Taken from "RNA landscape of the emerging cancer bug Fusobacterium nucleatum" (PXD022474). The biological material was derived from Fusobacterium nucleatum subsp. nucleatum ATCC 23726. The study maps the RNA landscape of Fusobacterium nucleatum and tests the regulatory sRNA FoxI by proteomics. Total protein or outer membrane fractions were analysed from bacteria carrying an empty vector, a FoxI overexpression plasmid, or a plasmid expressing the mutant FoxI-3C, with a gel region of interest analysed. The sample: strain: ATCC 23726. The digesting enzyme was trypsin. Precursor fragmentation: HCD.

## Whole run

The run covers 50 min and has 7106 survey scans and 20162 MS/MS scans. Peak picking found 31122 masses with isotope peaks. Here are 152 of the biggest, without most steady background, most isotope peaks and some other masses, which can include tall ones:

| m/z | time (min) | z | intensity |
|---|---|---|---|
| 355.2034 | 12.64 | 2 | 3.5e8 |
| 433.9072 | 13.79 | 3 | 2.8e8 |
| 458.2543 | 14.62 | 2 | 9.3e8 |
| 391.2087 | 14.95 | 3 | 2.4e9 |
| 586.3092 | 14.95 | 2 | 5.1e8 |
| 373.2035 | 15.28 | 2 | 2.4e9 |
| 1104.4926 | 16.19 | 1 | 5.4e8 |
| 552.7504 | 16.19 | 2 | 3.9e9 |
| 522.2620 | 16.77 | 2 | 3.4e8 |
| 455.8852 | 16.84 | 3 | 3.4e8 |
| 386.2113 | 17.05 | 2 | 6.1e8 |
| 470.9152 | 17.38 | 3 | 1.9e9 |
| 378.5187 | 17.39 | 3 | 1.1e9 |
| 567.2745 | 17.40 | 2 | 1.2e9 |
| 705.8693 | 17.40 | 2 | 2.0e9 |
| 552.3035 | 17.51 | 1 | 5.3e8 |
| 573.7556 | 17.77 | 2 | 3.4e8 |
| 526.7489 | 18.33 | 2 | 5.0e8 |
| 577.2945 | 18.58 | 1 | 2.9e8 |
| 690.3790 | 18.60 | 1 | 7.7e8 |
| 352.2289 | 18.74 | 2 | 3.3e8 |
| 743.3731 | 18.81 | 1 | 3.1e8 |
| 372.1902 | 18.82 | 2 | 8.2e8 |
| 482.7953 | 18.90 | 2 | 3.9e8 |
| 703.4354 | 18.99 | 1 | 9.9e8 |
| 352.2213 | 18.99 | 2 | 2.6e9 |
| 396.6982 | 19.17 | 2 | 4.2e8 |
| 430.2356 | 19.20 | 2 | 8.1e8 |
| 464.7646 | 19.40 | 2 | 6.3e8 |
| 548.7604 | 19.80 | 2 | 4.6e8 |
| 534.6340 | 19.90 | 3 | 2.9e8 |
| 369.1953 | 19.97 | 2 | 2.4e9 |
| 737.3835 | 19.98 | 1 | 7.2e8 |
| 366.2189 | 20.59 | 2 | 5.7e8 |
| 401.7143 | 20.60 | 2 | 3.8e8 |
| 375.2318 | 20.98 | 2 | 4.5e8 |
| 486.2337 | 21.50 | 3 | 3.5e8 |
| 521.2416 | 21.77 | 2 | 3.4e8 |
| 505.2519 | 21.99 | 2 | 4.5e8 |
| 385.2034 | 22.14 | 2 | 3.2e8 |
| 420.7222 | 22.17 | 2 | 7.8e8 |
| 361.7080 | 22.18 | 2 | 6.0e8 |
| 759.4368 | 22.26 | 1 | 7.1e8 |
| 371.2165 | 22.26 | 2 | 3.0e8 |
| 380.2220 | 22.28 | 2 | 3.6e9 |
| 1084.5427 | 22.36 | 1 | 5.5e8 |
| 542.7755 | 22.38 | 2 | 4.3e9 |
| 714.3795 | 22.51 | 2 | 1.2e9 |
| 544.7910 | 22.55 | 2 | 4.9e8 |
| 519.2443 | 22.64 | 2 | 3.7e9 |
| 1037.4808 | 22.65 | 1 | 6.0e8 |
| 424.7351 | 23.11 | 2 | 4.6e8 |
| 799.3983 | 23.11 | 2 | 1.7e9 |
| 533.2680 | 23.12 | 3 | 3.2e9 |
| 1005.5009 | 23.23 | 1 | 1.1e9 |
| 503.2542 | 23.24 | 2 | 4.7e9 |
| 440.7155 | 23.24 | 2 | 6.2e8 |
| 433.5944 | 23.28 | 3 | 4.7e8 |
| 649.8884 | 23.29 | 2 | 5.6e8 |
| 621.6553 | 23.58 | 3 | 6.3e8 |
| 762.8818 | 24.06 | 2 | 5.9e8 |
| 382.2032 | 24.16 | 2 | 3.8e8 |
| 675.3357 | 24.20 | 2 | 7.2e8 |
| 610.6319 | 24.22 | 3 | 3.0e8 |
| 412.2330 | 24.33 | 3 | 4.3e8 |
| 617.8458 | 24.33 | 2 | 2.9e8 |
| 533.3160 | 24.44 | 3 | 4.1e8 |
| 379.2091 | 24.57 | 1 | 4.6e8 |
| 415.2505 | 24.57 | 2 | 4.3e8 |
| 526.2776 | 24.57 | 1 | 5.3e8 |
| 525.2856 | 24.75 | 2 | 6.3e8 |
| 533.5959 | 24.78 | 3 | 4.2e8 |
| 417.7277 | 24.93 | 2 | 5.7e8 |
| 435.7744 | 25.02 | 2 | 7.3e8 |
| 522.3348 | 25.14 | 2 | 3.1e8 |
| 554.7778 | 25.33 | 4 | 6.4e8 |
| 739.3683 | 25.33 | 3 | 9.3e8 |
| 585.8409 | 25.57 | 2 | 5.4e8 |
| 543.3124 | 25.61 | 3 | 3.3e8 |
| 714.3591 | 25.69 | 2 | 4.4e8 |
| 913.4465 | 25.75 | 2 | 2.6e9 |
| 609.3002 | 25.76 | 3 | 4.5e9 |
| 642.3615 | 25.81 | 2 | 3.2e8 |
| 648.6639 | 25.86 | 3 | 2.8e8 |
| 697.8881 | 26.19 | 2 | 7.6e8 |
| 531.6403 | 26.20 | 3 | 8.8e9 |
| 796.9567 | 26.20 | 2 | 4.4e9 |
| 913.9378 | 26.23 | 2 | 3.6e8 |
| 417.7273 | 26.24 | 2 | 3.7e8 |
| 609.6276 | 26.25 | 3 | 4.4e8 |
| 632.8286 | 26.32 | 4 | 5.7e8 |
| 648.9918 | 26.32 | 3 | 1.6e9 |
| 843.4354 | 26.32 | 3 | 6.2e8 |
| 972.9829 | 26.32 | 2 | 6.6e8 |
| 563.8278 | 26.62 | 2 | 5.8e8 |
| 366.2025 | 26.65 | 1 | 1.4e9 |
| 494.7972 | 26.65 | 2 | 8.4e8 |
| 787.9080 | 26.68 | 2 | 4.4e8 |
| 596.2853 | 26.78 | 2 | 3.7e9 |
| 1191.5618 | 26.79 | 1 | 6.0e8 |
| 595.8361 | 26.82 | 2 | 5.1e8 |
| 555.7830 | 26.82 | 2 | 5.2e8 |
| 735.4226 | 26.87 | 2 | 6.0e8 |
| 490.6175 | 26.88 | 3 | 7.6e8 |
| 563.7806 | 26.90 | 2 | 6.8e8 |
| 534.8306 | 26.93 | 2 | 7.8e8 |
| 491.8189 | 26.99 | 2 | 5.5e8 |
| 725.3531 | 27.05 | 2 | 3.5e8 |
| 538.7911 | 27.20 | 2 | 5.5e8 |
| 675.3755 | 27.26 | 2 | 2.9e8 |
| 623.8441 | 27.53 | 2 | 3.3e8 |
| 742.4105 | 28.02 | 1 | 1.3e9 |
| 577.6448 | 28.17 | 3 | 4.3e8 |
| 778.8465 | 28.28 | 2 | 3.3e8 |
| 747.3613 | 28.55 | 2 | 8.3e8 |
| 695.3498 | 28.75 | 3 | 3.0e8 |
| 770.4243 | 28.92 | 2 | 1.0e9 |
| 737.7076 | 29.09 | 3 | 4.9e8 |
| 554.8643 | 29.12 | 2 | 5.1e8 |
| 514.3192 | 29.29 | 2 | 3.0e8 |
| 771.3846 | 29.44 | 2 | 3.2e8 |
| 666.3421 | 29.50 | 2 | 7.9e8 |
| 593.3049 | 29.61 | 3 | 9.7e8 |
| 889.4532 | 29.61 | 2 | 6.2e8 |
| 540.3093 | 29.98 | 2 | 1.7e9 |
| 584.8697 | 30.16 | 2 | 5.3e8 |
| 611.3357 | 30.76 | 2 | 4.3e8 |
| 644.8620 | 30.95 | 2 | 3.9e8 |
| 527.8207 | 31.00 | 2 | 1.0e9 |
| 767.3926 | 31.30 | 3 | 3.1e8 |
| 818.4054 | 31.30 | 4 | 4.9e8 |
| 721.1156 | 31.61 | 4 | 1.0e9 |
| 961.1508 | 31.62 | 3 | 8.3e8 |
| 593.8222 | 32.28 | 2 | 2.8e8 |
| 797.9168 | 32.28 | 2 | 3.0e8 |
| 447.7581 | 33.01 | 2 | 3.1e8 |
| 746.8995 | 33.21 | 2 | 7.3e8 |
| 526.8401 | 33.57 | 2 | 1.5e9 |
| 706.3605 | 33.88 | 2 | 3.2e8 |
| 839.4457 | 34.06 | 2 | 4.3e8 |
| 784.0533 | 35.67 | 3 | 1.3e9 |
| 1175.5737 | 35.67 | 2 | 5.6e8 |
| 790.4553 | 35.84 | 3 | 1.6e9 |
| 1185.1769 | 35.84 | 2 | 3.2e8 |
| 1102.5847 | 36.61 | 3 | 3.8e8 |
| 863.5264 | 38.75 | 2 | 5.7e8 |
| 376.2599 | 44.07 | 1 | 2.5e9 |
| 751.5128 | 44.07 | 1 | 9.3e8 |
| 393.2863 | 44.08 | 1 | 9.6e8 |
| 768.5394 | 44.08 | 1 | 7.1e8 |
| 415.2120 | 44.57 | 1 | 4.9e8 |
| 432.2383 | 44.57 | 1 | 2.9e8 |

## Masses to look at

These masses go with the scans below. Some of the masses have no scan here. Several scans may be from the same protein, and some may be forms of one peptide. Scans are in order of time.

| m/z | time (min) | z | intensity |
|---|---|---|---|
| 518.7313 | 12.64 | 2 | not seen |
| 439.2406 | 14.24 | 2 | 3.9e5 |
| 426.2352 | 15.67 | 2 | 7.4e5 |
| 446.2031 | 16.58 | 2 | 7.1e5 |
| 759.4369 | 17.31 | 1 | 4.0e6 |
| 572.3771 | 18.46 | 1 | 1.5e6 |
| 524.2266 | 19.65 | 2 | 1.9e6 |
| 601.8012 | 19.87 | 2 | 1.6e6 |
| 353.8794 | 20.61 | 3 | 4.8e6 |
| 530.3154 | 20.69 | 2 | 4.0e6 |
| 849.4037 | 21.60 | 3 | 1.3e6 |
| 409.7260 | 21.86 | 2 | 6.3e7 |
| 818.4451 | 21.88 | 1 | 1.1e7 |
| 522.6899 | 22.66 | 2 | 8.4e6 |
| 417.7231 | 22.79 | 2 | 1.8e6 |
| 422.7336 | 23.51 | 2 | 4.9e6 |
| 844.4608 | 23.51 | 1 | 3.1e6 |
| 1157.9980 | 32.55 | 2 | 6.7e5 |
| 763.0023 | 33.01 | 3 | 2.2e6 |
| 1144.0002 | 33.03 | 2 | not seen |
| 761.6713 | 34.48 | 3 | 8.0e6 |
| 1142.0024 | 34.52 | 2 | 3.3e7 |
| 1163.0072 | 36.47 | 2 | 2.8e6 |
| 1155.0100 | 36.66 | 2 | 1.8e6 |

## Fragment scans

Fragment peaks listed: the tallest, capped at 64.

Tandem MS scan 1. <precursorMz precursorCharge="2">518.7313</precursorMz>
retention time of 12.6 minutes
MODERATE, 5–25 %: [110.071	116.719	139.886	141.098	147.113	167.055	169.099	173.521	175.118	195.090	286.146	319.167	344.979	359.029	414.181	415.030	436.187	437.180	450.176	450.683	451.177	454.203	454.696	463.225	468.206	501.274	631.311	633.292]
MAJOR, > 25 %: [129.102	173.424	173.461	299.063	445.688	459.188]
Suggested sequence: no peptide assigned

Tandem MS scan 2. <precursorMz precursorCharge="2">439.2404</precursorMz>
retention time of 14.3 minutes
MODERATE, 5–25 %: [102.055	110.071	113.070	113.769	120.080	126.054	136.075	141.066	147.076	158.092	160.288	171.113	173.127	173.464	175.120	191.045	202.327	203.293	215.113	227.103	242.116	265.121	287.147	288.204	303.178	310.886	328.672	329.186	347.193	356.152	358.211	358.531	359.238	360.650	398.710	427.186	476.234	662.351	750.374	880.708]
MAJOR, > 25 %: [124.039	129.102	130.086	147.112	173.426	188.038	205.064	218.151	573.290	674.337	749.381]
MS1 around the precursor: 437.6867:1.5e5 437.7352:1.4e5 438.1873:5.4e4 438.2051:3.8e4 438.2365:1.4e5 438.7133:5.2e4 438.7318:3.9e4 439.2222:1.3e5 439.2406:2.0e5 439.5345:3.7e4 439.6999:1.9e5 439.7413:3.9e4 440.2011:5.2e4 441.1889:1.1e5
Suggested sequence: KSSTDAIR, probability 90%
Matched peaks:
- y(1)+, 175.12
- y(2)+, 288.20
- y(3)+, 359.24
- y(6)+, 662.35
- y(7)+, 749.38
- y(1)-NH3+, 158.09

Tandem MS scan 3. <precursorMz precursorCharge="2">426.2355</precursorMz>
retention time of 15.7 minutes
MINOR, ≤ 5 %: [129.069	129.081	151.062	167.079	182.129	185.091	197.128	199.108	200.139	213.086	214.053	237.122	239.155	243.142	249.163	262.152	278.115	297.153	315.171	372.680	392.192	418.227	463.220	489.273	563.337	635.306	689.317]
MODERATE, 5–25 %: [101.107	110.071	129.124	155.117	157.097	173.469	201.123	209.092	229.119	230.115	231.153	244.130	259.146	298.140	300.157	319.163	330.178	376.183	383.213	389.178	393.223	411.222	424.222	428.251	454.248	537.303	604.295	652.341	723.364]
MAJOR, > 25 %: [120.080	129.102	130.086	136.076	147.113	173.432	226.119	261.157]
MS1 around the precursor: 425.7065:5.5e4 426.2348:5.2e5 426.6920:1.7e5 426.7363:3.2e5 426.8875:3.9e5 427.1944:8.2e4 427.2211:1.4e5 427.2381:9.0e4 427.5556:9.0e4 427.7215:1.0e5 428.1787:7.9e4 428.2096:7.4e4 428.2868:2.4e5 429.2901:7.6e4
Suggested sequence: KADLYNK, probability 99%
Matched peaks:
- y(1)+, 147.11
- y(2)+, 261.16
- y(3)+, 424.22
- y(4)+, 537.30
- y(5)+, 652.34
- y(6)+, 723.36
- b(2)+, 200.14
- b(3)+, 315.17
- b(4)+, 428.25
- y(1)-H2O+, 129.10
- y(1)-NH3+, 130.09
- y(2)-NH3+, 244.13
- y(5)-NH3+, 635.31
- b(2)-H2O+, 182.13
- b(3)-H2O+, 297.15
- b(3)-NH3+, 298.14
- b(4)-NH3+, 411.22
- a(1)+, 101.11
- internal-ADL, 300.16
- internal-ADLY, 463.22
- imm. Y, 136.08

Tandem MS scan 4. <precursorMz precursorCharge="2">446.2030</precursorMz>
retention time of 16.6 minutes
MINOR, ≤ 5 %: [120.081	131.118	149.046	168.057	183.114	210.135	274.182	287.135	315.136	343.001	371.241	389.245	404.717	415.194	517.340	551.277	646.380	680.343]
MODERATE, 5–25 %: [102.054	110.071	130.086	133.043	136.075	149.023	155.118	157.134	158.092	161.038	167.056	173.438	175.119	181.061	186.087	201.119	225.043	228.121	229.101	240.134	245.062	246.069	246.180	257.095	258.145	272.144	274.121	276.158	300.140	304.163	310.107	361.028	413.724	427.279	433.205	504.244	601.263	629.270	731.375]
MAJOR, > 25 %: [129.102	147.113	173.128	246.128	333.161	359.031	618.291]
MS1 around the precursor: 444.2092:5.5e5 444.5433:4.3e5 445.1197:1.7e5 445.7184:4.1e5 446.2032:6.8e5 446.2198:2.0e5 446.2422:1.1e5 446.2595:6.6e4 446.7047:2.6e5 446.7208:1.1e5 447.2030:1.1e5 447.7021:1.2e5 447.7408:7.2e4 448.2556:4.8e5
Suggested sequence: C[+57.0215]INAEER, probability 99%
Matched peaks:
- y(1)+, 175.12
- y(2)+, 304.16
- y(3)+, 433.21
- y(4)+, 504.24
- y(5)+, 618.29
- y(6)+, 731.38
- b(2)+, 274.12
- y(1)-NH3+, 158.09
- y(2)-NH3+, 287.14
- y(3)-H2O+, 415.19
- y(5)-NH3+, 601.26
- a(1)+, 133.04
- a(2)+, 246.13
- imm. E, 102.05

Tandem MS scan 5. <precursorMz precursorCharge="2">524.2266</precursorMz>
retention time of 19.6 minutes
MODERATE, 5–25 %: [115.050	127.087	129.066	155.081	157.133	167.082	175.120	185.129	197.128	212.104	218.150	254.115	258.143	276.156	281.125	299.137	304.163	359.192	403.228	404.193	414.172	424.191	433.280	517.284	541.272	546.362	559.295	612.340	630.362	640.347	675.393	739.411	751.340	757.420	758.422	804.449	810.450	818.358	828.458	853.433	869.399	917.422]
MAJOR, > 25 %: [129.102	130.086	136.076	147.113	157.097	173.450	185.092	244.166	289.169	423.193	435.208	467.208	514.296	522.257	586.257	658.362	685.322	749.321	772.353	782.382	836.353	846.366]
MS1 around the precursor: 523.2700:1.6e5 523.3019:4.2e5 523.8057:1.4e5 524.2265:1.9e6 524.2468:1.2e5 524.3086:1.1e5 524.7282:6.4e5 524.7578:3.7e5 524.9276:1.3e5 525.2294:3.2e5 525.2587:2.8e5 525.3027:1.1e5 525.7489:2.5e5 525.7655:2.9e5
Suggested sequence: GGPSYYM[+15.9949]EK, probability 99%
Matched peaks:
- y(1)+, 147.11
- y(2)+, 276.16
- y(3)+, 423.19
- y(4)+, 586.26
- y(5)+, 749.32
- y(6)+, 836.35
- y(7)++, 467.21
- b(2)+, 115.05
- b(3)+, 212.10
- b(4)+, 299.14
- y(1)-H2O+, 129.10
- y(1)-NH3+, 130.09
- y(2)-H2O+, 258.14
- y(3)-CH4SO+, 359.19
- y(4)-CH4SO+, 522.26
- y(5)-CH4SO+, 685.32
- y(6)-CH4SO+, 772.35
- y(7)-CH4SO++, 435.21
- b(4)-H2O+, 281.13
- imm. Y, 136.08

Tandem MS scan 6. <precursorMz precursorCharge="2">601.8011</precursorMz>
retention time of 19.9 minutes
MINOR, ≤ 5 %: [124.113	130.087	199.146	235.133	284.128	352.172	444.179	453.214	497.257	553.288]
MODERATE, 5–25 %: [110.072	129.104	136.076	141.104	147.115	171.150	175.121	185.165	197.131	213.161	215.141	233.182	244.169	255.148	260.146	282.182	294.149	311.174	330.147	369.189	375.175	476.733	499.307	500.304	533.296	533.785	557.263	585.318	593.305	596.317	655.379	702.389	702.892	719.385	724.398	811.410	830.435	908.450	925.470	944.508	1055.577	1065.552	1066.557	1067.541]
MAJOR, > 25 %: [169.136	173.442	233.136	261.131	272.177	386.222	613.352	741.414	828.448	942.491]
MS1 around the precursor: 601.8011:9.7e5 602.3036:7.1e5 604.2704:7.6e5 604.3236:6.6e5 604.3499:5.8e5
Suggested sequence: M[+15.9949]LNSQNINPR, probability 99%
Matched peaks:
- y(1)+, 175.12
- y(2)+, 272.18
- y(3)+, 386.22
- y(4)+, 499.31
- y(5)+, 613.35
- y(6)+, 741.41
- y(7)+, 828.45
- y(8)+, 942.49
- y(9)+, 1055.58
- b(2)+, 261.13
- b(3)+, 375.18
- y(2)-NH3+, 255.15
- y(8)-NH3+, 925.47
- b(2)-CH4SO+, 197.13
- a(2)+, 233.14
- internal-NSQ, 330.15

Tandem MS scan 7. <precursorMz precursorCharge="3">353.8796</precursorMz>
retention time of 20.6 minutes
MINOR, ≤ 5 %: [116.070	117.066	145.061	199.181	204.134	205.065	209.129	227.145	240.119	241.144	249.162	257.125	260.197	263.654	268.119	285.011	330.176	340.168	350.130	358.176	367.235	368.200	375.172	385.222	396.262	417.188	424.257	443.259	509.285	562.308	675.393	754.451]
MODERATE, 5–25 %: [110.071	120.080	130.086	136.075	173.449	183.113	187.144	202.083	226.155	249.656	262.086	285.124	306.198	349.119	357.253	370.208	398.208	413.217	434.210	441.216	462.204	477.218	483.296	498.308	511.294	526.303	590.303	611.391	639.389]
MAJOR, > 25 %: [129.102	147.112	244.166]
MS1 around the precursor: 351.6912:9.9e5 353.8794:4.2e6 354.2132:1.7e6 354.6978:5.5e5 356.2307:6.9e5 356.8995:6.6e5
Suggested sequence: IKSGGM[+15.9949]LIPK, probability 98%
Matched peaks:
- y(1)+, 147.11
- y(2)+, 244.17
- y(3)+, 357.25
- b(5)+, 443.26
- b(6)+, 590.30
- y(1)-H2O+, 129.10
- y(1)-NH3+, 130.09
- y(2)-H2O+, 226.16
- y(8)-CH4SO+, 754.45
- b(6)-CH4SO+, 526.30
- internal-SGG, 202.08
- internal-GGM[+15.9949], 262.09
- internal-KSGG, 330.18
- internal-SGGM[+15.9949], 349.12
- internal-GGM[+15.9949]L, 375.17

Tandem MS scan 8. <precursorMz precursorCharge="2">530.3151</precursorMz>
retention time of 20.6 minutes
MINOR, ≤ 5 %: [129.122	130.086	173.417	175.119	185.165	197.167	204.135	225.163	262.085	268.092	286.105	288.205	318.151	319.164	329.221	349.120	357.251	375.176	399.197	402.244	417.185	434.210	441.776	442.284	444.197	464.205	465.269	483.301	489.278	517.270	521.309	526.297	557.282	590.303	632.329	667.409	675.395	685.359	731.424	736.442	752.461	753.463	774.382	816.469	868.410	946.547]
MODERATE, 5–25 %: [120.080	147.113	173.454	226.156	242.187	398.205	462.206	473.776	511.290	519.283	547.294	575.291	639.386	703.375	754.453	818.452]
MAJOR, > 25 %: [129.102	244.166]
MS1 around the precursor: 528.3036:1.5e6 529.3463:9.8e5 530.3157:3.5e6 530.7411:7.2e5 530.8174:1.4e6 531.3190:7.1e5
The same neutral mass as scan 7, at another charge and at about the same time. Recurring here: that scan's b(6)+, y(1)+, y(2)+ and y(3)+.
Suggested sequence: IKSGGM[+15.9949]LIPK, probability 99%
Matched peaks:
- y(1)+, 147.11
- y(2)+, 244.17
- y(3)+, 357.25
- y(7)+, 731.42
- y(8)+, 818.45
- y(9)+, 946.55
- y(9)++, 473.78
- b(2)+, 242.19
- b(3)+, 329.22
- b(6)+, 590.30
- b(7)+, 703.38
- b(8)+, 816.47
- y(1)-H2O+, 129.10
- y(1)-NH3+, 130.09
- y(2)-H2O+, 226.16
- y(8)-CH4SO+, 754.45
- y(9)-CH4SO++, 441.78
- y(9)-NH3++, 465.27
- b(2)-NH3+, 225.16
- b(6)-CH4SO+, 526.30
- b(7)-CH4SO+, 639.39
- p-H2O++, 521.31
- internal-GGM[+15.9949], 262.09
- internal-GM[+15.9949]L, 318.15
- internal-SGGM[+15.9949], 349.12

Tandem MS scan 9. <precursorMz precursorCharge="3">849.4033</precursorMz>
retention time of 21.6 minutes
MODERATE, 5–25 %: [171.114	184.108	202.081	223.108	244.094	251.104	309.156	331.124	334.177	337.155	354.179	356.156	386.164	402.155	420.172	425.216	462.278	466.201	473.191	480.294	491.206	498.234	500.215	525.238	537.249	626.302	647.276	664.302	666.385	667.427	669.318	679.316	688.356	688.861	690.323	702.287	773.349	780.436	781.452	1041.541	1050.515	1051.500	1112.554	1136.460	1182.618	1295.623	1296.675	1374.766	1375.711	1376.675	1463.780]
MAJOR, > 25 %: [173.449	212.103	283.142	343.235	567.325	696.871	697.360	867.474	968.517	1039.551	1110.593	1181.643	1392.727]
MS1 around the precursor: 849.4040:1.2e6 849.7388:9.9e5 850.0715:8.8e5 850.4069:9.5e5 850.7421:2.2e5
Suggested sequence: GLYSNEAGM[+15.9949]GSAPNAAATSNVSHPVK, probability 99%
Matched peaks:
- y(3)+, 343.24
- y(4)+, 480.29
- y(5)+, 567.33
- y(6)+, 666.39
- y(7)+, 780.44
- y(8)+, 867.47
- y(9)+, 968.52
- y(10)+, 1039.55
- y(11)+, 1110.59
- y(12)+, 1181.64
- y(14)+, 1392.73
- y(14)++, 696.87
- y(15)+, 1463.78
- b(2)+, 171.11
- b(3)+, 334.18
- b(6)+, 664.30
- y(14)-NH3+, 1375.71
- y(14)-NH3++, 688.36
- b(6)-NH3+, 647.28
- b(12)-H2O+, 1136.46
- internal-PN-CO, 184.11
- internal-SN, 202.08
- internal-PN, 212.10
- internal-YS-CO, 223.11
- internal-NE, 244.09
- internal-YS, 251.10
- internal-APN, 283.14
- internal-SNE, 331.12
- internal-APNA, 354.18
- internal-PNAAA, 425.22
- y(14)-NH3++ iso1, 688.86

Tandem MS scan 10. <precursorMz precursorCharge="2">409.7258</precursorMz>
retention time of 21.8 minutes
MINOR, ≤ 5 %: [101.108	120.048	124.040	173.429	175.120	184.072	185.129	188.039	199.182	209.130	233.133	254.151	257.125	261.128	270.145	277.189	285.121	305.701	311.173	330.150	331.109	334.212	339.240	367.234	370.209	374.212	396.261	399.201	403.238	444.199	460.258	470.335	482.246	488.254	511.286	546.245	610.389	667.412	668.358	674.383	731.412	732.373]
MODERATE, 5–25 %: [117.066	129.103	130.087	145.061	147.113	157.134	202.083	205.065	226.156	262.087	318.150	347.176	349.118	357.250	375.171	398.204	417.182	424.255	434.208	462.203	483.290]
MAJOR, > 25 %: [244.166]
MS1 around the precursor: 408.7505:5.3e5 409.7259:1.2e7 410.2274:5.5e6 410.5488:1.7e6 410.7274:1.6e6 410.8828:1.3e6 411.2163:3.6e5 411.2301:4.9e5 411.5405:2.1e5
Against scan 8, this peptide measures about 241.18 Da lighter. The peaks in common include scan 8's y(1)+, y(2)+, y(3)+ and y(7)+. Shifted by that mass: that scan's b(6)+ to 349.12 (b(4)+ here), b(7)+ to 462.20 (b(5)+ here).
Suggested sequence: SGGM[+15.9949]LIPK, probability 99%
Matched peaks:
- y(1)+, 147.11
- y(2)+, 244.17
- y(3)+, 357.25
- y(4)+, 470.34
- y(7)+, 731.41
- b(2)+, 145.06
- b(3)+, 202.08
- b(4)+, 349.12
- b(5)+, 462.20
- y(1)-H2O+, 129.10
- y(1)-NH3+, 130.09
- y(2)-H2O+, 226.16
- y(3)-H2O+, 339.24
- y(7)-CH4SO+, 667.41
- b(3)-H2O+, 184.07
- b(4)-CH4SO+, 285.12
- b(4)-H2O+, 331.11
- b(5)-CH4SO+, 398.20
- b(6)-CH4SO+, 511.29
- a(2)+, 117.07
- a(5)+, 434.21
- internal-GM[+15.9949], 205.07
- internal-M[+15.9949]L-CO, 233.13
- internal-M[+15.9949]L, 261.13
- internal-GGM[+15.9949], 262.09
- internal-GM[+15.9949]L, 318.15
- internal-M[+15.9949]LI, 374.21
- internal-GGM[+15.9949]L, 375.17
- imm. K, 101.11

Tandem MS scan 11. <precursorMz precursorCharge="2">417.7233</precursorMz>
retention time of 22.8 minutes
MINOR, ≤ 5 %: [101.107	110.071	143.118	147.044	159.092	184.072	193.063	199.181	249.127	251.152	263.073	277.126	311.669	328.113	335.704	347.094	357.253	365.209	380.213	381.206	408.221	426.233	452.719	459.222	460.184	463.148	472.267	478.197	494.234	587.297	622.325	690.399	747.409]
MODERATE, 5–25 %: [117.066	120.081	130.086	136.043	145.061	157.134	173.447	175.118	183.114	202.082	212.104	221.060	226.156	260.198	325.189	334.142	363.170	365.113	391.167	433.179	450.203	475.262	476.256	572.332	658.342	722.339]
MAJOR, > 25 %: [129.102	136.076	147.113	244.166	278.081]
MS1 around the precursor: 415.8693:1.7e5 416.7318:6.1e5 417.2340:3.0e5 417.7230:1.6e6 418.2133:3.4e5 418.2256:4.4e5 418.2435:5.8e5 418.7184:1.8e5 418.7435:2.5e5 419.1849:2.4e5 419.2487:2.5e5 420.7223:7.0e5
Compared with scan 10, this peptide measures about 16.00 Da heavier. The peaks in common include that scan's b(2)+, b(3)+, y(1)+, y(2)+ and y(3)+. Shifted by that mass: scan 10's b(4)+ to 365.11, b(5)+ to 478.20, y(7)+ to 747.41.
Suggested sequence: SGGM[+31.9898]LIPK, probability 90%
Matched peaks:
- y(1)+, 147.11
- y(2)+, 244.17
- y(3)+, 357.25
- y(7)+, 747.41
- b(2)+, 145.06
- b(3)+, 202.08
- b(4)+, 365.11
- b(5)+, 478.20
- y(1)-H2O+, 129.10
- y(1)-NH3+, 130.09
- y(2)-H2O+, 226.16
- b(3)-H2O+, 184.07
- b(5)-H2O+, 460.18
- a(2)+, 117.07
- a(5)+, 450.20
- internal-GGM[+31.9898], 278.08
- internal-GM[+31.9898]L, 334.14
- internal-GGM[+31.9898]L, 391.17
- imm. K, 101.11

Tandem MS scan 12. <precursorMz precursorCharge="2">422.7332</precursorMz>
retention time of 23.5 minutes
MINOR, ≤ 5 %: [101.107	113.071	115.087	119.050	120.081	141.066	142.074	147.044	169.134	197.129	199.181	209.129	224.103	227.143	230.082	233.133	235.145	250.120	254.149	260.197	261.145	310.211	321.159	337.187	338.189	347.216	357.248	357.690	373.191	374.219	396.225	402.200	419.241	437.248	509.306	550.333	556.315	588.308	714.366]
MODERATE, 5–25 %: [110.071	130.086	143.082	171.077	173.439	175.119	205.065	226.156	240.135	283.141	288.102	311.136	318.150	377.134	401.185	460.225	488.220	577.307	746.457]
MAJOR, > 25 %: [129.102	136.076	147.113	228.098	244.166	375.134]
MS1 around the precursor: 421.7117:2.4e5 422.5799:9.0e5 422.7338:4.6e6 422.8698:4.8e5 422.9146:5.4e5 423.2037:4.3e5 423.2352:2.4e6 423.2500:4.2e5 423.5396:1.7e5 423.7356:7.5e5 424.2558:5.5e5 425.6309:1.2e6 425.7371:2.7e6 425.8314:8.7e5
Relative to scan 10, this peptide measures about 26.01 Da heavier. Recurring here: that scan's y(1)+, y(2)+ and y(3)+. Moved by the same mass: that scan's b(2)+ to 171.08, b(3)+ to 228.10, b(4)+ to 375.13, b(5)+ to 488.22.
Suggested sequence: [+26.0157]-SGGM[+15.9949]LIPK, probability 90%
Matched peaks:
- y(1)+, 147.11
- y(2)+, 244.17
- y(3)+, 357.25
- b(2)+, 171.08
- b(3)+, 228.10
- b(4)+, 375.13
- b(5)+, 488.22
- y(1)-H2O+, 129.10
- y(1)-NH3+, 130.09
- y(2)-H2O+, 226.16
- b(4)-CH4SO+, 311.14
- a(2)+, 143.08
- a(5)+, 460.23
- internal-GM[+15.9949], 205.07
- internal-GM[+15.9949]L, 318.15
- imm. K, 101.11

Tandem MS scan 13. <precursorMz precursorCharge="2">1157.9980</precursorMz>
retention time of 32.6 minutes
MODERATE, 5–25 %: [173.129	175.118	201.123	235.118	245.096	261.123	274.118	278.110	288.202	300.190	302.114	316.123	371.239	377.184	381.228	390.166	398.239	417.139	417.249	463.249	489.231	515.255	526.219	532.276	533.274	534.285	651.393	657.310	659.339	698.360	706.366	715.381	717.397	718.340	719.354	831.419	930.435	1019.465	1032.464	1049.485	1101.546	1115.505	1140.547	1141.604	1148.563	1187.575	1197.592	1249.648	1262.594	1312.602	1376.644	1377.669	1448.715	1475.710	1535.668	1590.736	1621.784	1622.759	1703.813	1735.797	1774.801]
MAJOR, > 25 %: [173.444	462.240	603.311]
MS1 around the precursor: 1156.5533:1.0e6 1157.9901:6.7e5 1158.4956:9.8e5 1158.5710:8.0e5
Suggested sequence: DWDYNSGTNNVW[+31.9898]LDADELR, probability 90%
Matched peaks:
- y(1)+, 175.12
- y(2)+, 288.20
- y(3)+, 417.25
- y(4)+, 532.28
- y(5)+, 603.31
- y(6)+, 718.34
- y(7)+, 831.42
- y(8)+, 1049.49
- y(9)+, 1148.56
- y(10)+, 1262.59
- y(11)+, 1376.64
- y(15)+, 1735.80
- b(2)+, 302.11
- b(3)+, 417.14
- y(4)-NH3+, 515.26
- y(8)-NH3+, 1032.46
- a(2)+, 274.12

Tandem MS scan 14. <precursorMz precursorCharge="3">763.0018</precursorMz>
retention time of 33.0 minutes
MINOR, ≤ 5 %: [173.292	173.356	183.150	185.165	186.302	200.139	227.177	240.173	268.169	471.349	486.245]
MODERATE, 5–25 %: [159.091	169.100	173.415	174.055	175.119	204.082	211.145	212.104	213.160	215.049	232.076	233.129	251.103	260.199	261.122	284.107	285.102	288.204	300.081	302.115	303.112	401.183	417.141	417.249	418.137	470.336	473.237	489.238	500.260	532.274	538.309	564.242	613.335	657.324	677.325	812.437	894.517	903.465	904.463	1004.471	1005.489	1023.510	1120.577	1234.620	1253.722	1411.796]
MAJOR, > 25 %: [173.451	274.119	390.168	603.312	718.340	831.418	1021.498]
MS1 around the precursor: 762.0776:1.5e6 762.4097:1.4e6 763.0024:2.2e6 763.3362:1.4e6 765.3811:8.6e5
Compared with scan 13, this peptide measures about 28.00 Da lighter. Recurring here: scan 13's b(3)+, y(1)+, y(2)+, y(3)+, y(4)+, y(5)+, y(6)+ and y(7)+. Shifted by that mass: that scan's y(8)+ to 1021.50, y(9)+ to 1120.58, y(10)+ to 1234.62.
Suggested sequence: DWDYNSGTNNVW[+3.9949]LDADELR, probability 90%
Matched peaks:
- y(1)+, 175.12
- y(2)+, 288.20
- y(3)+, 417.25
- y(4)+, 532.27
- y(5)+, 603.31
- y(6)+, 718.34
- y(7)+, 831.42
- y(8)+, 1021.50
- y(9)+, 1120.58
- y(10)+, 1234.62
- b(2)+, 302.12
- b(3)+, 417.14
- y(8)-NH3+, 1004.47
- b(2)-H2O+, 284.11
- a(2)+, 274.12
- imm. W, 159.09

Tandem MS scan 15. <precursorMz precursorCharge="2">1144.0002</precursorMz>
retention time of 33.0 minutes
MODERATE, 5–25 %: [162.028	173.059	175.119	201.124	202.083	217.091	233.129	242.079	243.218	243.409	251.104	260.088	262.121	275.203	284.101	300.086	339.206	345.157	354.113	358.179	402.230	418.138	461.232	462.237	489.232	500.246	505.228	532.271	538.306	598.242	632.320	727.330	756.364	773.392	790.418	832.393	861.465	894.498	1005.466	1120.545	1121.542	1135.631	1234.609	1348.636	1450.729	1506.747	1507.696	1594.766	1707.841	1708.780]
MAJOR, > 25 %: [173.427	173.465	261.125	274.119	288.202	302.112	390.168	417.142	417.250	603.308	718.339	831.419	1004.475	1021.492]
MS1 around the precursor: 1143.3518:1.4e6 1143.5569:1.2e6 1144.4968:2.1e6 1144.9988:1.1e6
Same neutral mass as scan 14, in a different charge state and at about the same time. Shared peaks include scan 14's y(2)+, y(3)+, y(4)+, y(5)+, y(6)+, y(7)+, y(8)+ and y(10)+.
Suggested sequence: DWDYNSGTNNVW[+3.9949]LDADELR, probability 90%
Matched peaks:
- y(1)+, 175.12
- y(2)+, 288.20
- y(3)+, 417.25
- y(4)+, 532.27
- y(5)+, 603.31
- y(6)+, 718.34
- y(7)+, 831.42
- y(8)+, 1021.49
- y(9)+, 1120.55
- y(10)+, 1234.61
- y(11)+, 1348.64
- y(13)+, 1506.75
- b(2)+, 302.11
- b(3)+, 417.14
- y(8)-NH3+, 1004.48
- b(2)-H2O+, 284.10
- a(2)+, 274.12
- internal-NS, 202.08
- y(9)+ iso1, 1121.54

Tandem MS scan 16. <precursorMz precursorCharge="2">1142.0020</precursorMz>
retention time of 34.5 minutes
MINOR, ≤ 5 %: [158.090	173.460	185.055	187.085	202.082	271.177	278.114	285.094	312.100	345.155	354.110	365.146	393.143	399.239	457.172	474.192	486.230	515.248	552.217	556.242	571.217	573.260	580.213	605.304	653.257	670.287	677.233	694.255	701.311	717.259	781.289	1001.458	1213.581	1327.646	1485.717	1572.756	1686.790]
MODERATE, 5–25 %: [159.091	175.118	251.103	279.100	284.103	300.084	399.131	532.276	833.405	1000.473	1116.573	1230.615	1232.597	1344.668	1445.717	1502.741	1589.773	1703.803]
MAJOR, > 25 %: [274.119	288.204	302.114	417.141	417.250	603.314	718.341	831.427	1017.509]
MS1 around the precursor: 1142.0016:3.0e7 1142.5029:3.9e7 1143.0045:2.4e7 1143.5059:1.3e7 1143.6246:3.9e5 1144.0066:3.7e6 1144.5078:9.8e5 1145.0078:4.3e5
Compared with scan 14, the neutral mass is about 3.99 Da lighter. The peaks in common include that scan's b(3)+, y(1)+, y(2)+, y(3)+, y(4)+, y(5)+, y(6)+ and y(7)+. Shifted by that mass: that scan's y(8)+ to 1017.51, y(9)+ to 1116.57, y(10)+ to 1230.62.
Suggested sequence: DWDYNSGTNNVWLDADELR, probability 99%
Matched peaks:
- y(1)+, 175.12
- y(2)+, 288.20
- y(3)+, 417.25
- y(4)+, 532.28
- y(5)+, 603.31
- y(6)+, 718.34
- y(7)+, 831.43
- y(8)+, 1017.51
- y(9)+, 1116.57
- y(10)+, 1230.62
- y(11)+, 1344.67
- y(12)+, 1445.72
- y(13)+, 1502.74
- y(14)+, 1589.77
- y(15)+, 1703.80
- b(2)+, 302.11
- b(3)+, 417.14
- b(4)+, 580.21
- b(5)+, 694.26
- b(6)+, 781.29
- y(1)-NH3+, 158.09
- y(2)-NH3+, 271.18
- y(3)-H2O+, 399.24
- y(4)-NH3+, 515.25
- y(6)-NH3+, 701.31
- y(8)-NH3+, 1000.47
- y(10)-NH3+, 1213.58
- y(11)-NH3+, 1327.65
- y(13)-NH3+, 1485.72
- y(14)-NH3+, 1572.76
- y(15)-NH3+, 1686.79
- b(2)-H2O+, 284.10
- b(3)-H2O+, 399.13
- b(5)-NH3+, 677.23
- a(2)+, 274.12
- a(4)+, 552.22
- internal-NS, 202.08
- internal-DY-CO, 251.10
- internal-YN, 278.11
- internal-DY, 279.10
- internal-YNS, 365.15
- internal-DYN, 393.14
- imm. W, 159.09

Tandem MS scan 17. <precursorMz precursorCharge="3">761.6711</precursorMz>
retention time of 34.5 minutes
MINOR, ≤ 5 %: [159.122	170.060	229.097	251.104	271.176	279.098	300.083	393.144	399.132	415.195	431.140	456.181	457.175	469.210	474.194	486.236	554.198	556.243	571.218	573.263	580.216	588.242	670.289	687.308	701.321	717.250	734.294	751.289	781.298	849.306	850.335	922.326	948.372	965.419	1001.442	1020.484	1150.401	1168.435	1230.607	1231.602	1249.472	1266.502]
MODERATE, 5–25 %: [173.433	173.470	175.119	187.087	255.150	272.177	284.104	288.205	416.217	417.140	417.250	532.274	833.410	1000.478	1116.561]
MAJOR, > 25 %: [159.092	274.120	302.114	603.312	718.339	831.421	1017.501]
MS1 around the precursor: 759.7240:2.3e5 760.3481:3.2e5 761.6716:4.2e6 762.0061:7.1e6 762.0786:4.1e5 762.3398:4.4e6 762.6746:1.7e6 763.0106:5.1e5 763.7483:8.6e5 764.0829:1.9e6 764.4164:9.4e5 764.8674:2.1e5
The same neutral mass as scan 16, in a different charge state and at about the same time. The peaks in common include scan 16's y(3)+, y(4)+, y(5)+, y(6)+, y(7)+, y(8)+, y(9)+ and y(10)+.
Suggested sequence: DWDYNSGTNNVWLDADELR, probability 99%
Matched peaks:
- y(1)+, 175.12
- y(2)+, 288.21
- y(3)+, 417.25
- y(4)+, 532.27
- y(5)+, 603.31
- y(6)+, 718.34
- y(7)+, 831.42
- y(7)++, 416.22
- y(8)+, 1017.50
- y(9)+, 1116.56
- y(10)+, 1230.61
- b(2)+, 302.11
- b(3)+, 417.14
- b(11)+, 1266.50
- y(2)-NH3+, 271.18
- y(6)-NH3+, 701.32
- y(8)-NH3+, 1000.48
- b(2)-H2O+, 284.10
- b(3)-H2O+, 399.13
- b(8)-NH3+, 922.33
- b(10)-NH3+, 1150.40
- b(11)-NH3+, 1249.47
- a(2)+, 274.12
- internal-DY-CO, 251.10
- internal-DY, 279.10
- internal-DYN, 393.14
- internal-WLD, 415.20
- internal-DADE, 431.14
- internal-WLDA, 486.24
- imm. W, 159.09
- y(10)+ iso1, 1231.60

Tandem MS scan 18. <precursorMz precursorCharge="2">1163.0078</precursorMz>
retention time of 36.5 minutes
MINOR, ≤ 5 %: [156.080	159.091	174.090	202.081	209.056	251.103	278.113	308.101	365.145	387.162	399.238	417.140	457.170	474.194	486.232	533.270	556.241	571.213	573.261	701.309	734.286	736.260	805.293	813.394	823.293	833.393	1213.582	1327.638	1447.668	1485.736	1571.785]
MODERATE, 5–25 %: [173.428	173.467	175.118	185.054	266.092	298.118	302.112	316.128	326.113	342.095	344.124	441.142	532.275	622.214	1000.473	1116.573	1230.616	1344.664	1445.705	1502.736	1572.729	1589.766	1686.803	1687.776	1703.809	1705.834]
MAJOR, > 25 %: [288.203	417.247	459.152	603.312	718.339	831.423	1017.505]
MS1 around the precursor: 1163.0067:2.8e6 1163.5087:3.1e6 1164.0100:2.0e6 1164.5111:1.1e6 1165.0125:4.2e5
Compared with scan 17, this peptide measures about 42.01 Da heavier. Shared peaks include that scan's y(3)+, y(4)+, y(5)+, y(6)+, y(7)+, y(8)+, y(9)+ and y(10)+. Shifted by that mass: that scan's b(2)+ to 344.12, b(3)+ to 459.15.
Suggested sequence: [+42.0106]-DWDYNSGTNNVWLDADELR, probability 85%
Matched peaks:
- y(1)+, 175.12
- y(2)+, 288.20
- y(3)+, 417.25
- y(4)+, 532.28
- y(5)+, 603.31
- y(6)+, 718.34
- y(7)+, 831.42
- y(8)+, 1017.51
- y(9)+, 1116.57
- y(10)+, 1230.62
- y(11)+, 1344.66
- y(12)+, 1445.71
- y(13)+, 1502.74
- y(14)+, 1589.77
- y(15)+, 1703.81
- b(2)+, 344.12
- b(3)+, 459.15
- b(4)+, 622.21
- b(5)+, 736.26
- b(6)+, 823.29
- y(3)-H2O+, 399.24
- y(6)-NH3+, 701.31
- y(8)-NH3+, 1000.47
- y(10)-NH3+, 1213.58
- y(11)-NH3+, 1327.64
- y(14)-NH3+, 1572.73
- b(2)-H2O+, 326.11
- b(3)-H2O+, 441.14
- a(2)+, 316.13
- internal-NS-CO, 174.09
- internal-NS, 202.08
- internal-YN, 278.11
- internal-WD, 302.11
- internal-YNS, 365.15
- internal-GTNN, 387.16
- imm. W, 159.09

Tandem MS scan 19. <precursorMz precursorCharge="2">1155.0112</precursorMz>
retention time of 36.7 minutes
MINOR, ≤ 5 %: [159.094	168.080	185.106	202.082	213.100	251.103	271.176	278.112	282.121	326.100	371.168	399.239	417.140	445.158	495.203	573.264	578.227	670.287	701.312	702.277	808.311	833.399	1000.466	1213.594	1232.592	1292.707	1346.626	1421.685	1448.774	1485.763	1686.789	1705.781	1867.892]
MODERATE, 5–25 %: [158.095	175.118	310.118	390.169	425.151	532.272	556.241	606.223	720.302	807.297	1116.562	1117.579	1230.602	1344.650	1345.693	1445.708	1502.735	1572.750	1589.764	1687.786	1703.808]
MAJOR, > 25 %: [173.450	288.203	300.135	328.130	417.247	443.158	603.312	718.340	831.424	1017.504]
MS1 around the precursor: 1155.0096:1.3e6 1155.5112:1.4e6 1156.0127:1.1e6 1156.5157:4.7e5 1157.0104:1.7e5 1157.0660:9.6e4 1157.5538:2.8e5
Relative to scan 17, this peptide measures about 26.02 Da heavier. Recurring here: that scan's y(3)+, y(4)+, y(5)+, y(6)+, y(7)+, y(8)+, y(9)+ and y(10)+. Moved by the same mass: scan 17's b(2)+ to 328.13, b(3)+ to 443.16.
Suggested sequence: [+26.0157]-DWDYNSGTNNVWLDADELR, probability 85%
Matched peaks:
- y(1)+, 175.12
- y(2)+, 288.20
- y(3)+, 417.25
- y(4)+, 532.27
- y(5)+, 603.31
- y(6)+, 718.34
- y(7)+, 831.42
- y(8)+, 1017.50
- y(9)+, 1116.56
- y(10)+, 1230.60
- y(11)+, 1344.65
- y(12)+, 1445.71
- y(13)+, 1502.74
- y(14)+, 1589.76
- y(15)+, 1703.81
- b(2)+, 328.13
- b(3)+, 443.16
- b(4)+, 606.22
- b(6)+, 807.30
- y(1)-NH3+, 158.10
- y(2)-NH3+, 271.18
- y(3)-H2O+, 399.24
- y(6)-NH3+, 701.31
- y(8)-NH3+, 1000.47
- y(10)-NH3+, 1213.59
- y(14)-NH3+, 1572.75
- y(15)-NH3+, 1686.79
- b(2)-H2O+, 310.12
- b(3)-H2O+, 425.15
- a(2)+, 300.14
- a(4)+, 578.23
- internal-NS, 202.08
- internal-YN, 278.11
- imm. W, 159.09
- y(15)-NH3+ iso1, 1687.79

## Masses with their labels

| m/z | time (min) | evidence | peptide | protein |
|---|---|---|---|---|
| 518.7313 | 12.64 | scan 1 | unassigned | - |
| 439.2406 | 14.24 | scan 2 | KSSTDAIR | HipA domain protein (D5RDG5) |
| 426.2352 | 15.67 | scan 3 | KADLYNK | guaA |
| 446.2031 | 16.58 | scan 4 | C[+57.0215]INAEER | guaA |
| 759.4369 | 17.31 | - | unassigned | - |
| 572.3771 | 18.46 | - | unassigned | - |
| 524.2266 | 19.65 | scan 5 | GGPSYYM[+15.9949]EK | Alanine:cation symporter family protein (A0A323U7V2) |
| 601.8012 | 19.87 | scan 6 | M[+15.9949]LNSQNINPR | HipA domain protein (D5RDG5) |
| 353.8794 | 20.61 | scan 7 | IKSGGM[+15.9949]LIPK | pseB |
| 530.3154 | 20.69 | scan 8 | IKSGGM[+15.9949]LIPK | pseB |
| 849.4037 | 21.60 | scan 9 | GLYSNEAGM[+15.9949]GSAPNAAATSNVSHPVK | Alanine:cation symporter family protein (A0A323U7V2) |
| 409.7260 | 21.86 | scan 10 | SGGM[+15.9949]LIPK | pseB |
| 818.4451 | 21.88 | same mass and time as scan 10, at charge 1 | SGGM[+15.9949]LIPK | pseB |
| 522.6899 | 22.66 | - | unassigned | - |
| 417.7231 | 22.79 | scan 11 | SGGM[+31.9898]LIPK | pseB |
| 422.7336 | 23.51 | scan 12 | [+26.0157]-SGGM[+15.9949]LIPK | pseB |
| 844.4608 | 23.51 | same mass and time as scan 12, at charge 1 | [+26.0157]-SGGM[+15.9949]LIPK | pseB |
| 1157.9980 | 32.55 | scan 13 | DWDYNSGTNNVW[+31.9898]LDADELR | pseB |
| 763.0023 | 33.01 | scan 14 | DWDYNSGTNNVW[+3.9949]LDADELR | pseB |
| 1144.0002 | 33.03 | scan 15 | DWDYNSGTNNVW[+3.9949]LDADELR | pseB |
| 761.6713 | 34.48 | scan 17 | DWDYNSGTNNVWLDADELR | pseB |
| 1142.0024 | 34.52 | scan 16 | DWDYNSGTNNVWLDADELR | pseB |
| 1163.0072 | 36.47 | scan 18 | [+42.0106]-DWDYNSGTNNVWLDADELR | pseB |
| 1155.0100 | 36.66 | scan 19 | [+26.0157]-DWDYNSGTNNVWLDADELR | pseB |

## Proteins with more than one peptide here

- Scans 2 and 6: 2 peptides of HipA domain protein (HMPREF0397_1250, D5RDG5). These scans cover residues 84-93 and 230-237 of its 381 residues.
- Scans 3 and 4: 2 peptides of GMP synthase [glutamine-hydrolyzing] (guaA, Q8RDR4). These scans cover residues 275-281 and 424-430 of its 512 residues.
- Scans 5 and 9: 2 peptides of Alanine:cation symporter family protein (DNF10_10105, A0A323U7V2). These scans cover residues 137-145 and 273-298 of its 471 residues.
- Scans 7, 8, 10, 11, 12, 13, 14, 15, 16, 17, 18 and 19: 3 peptides of UDP-N-acetylglucosamine 4,6-dehydratase (pseB, D5RFG3). These scans cover residues 298-326 of its 336 residues.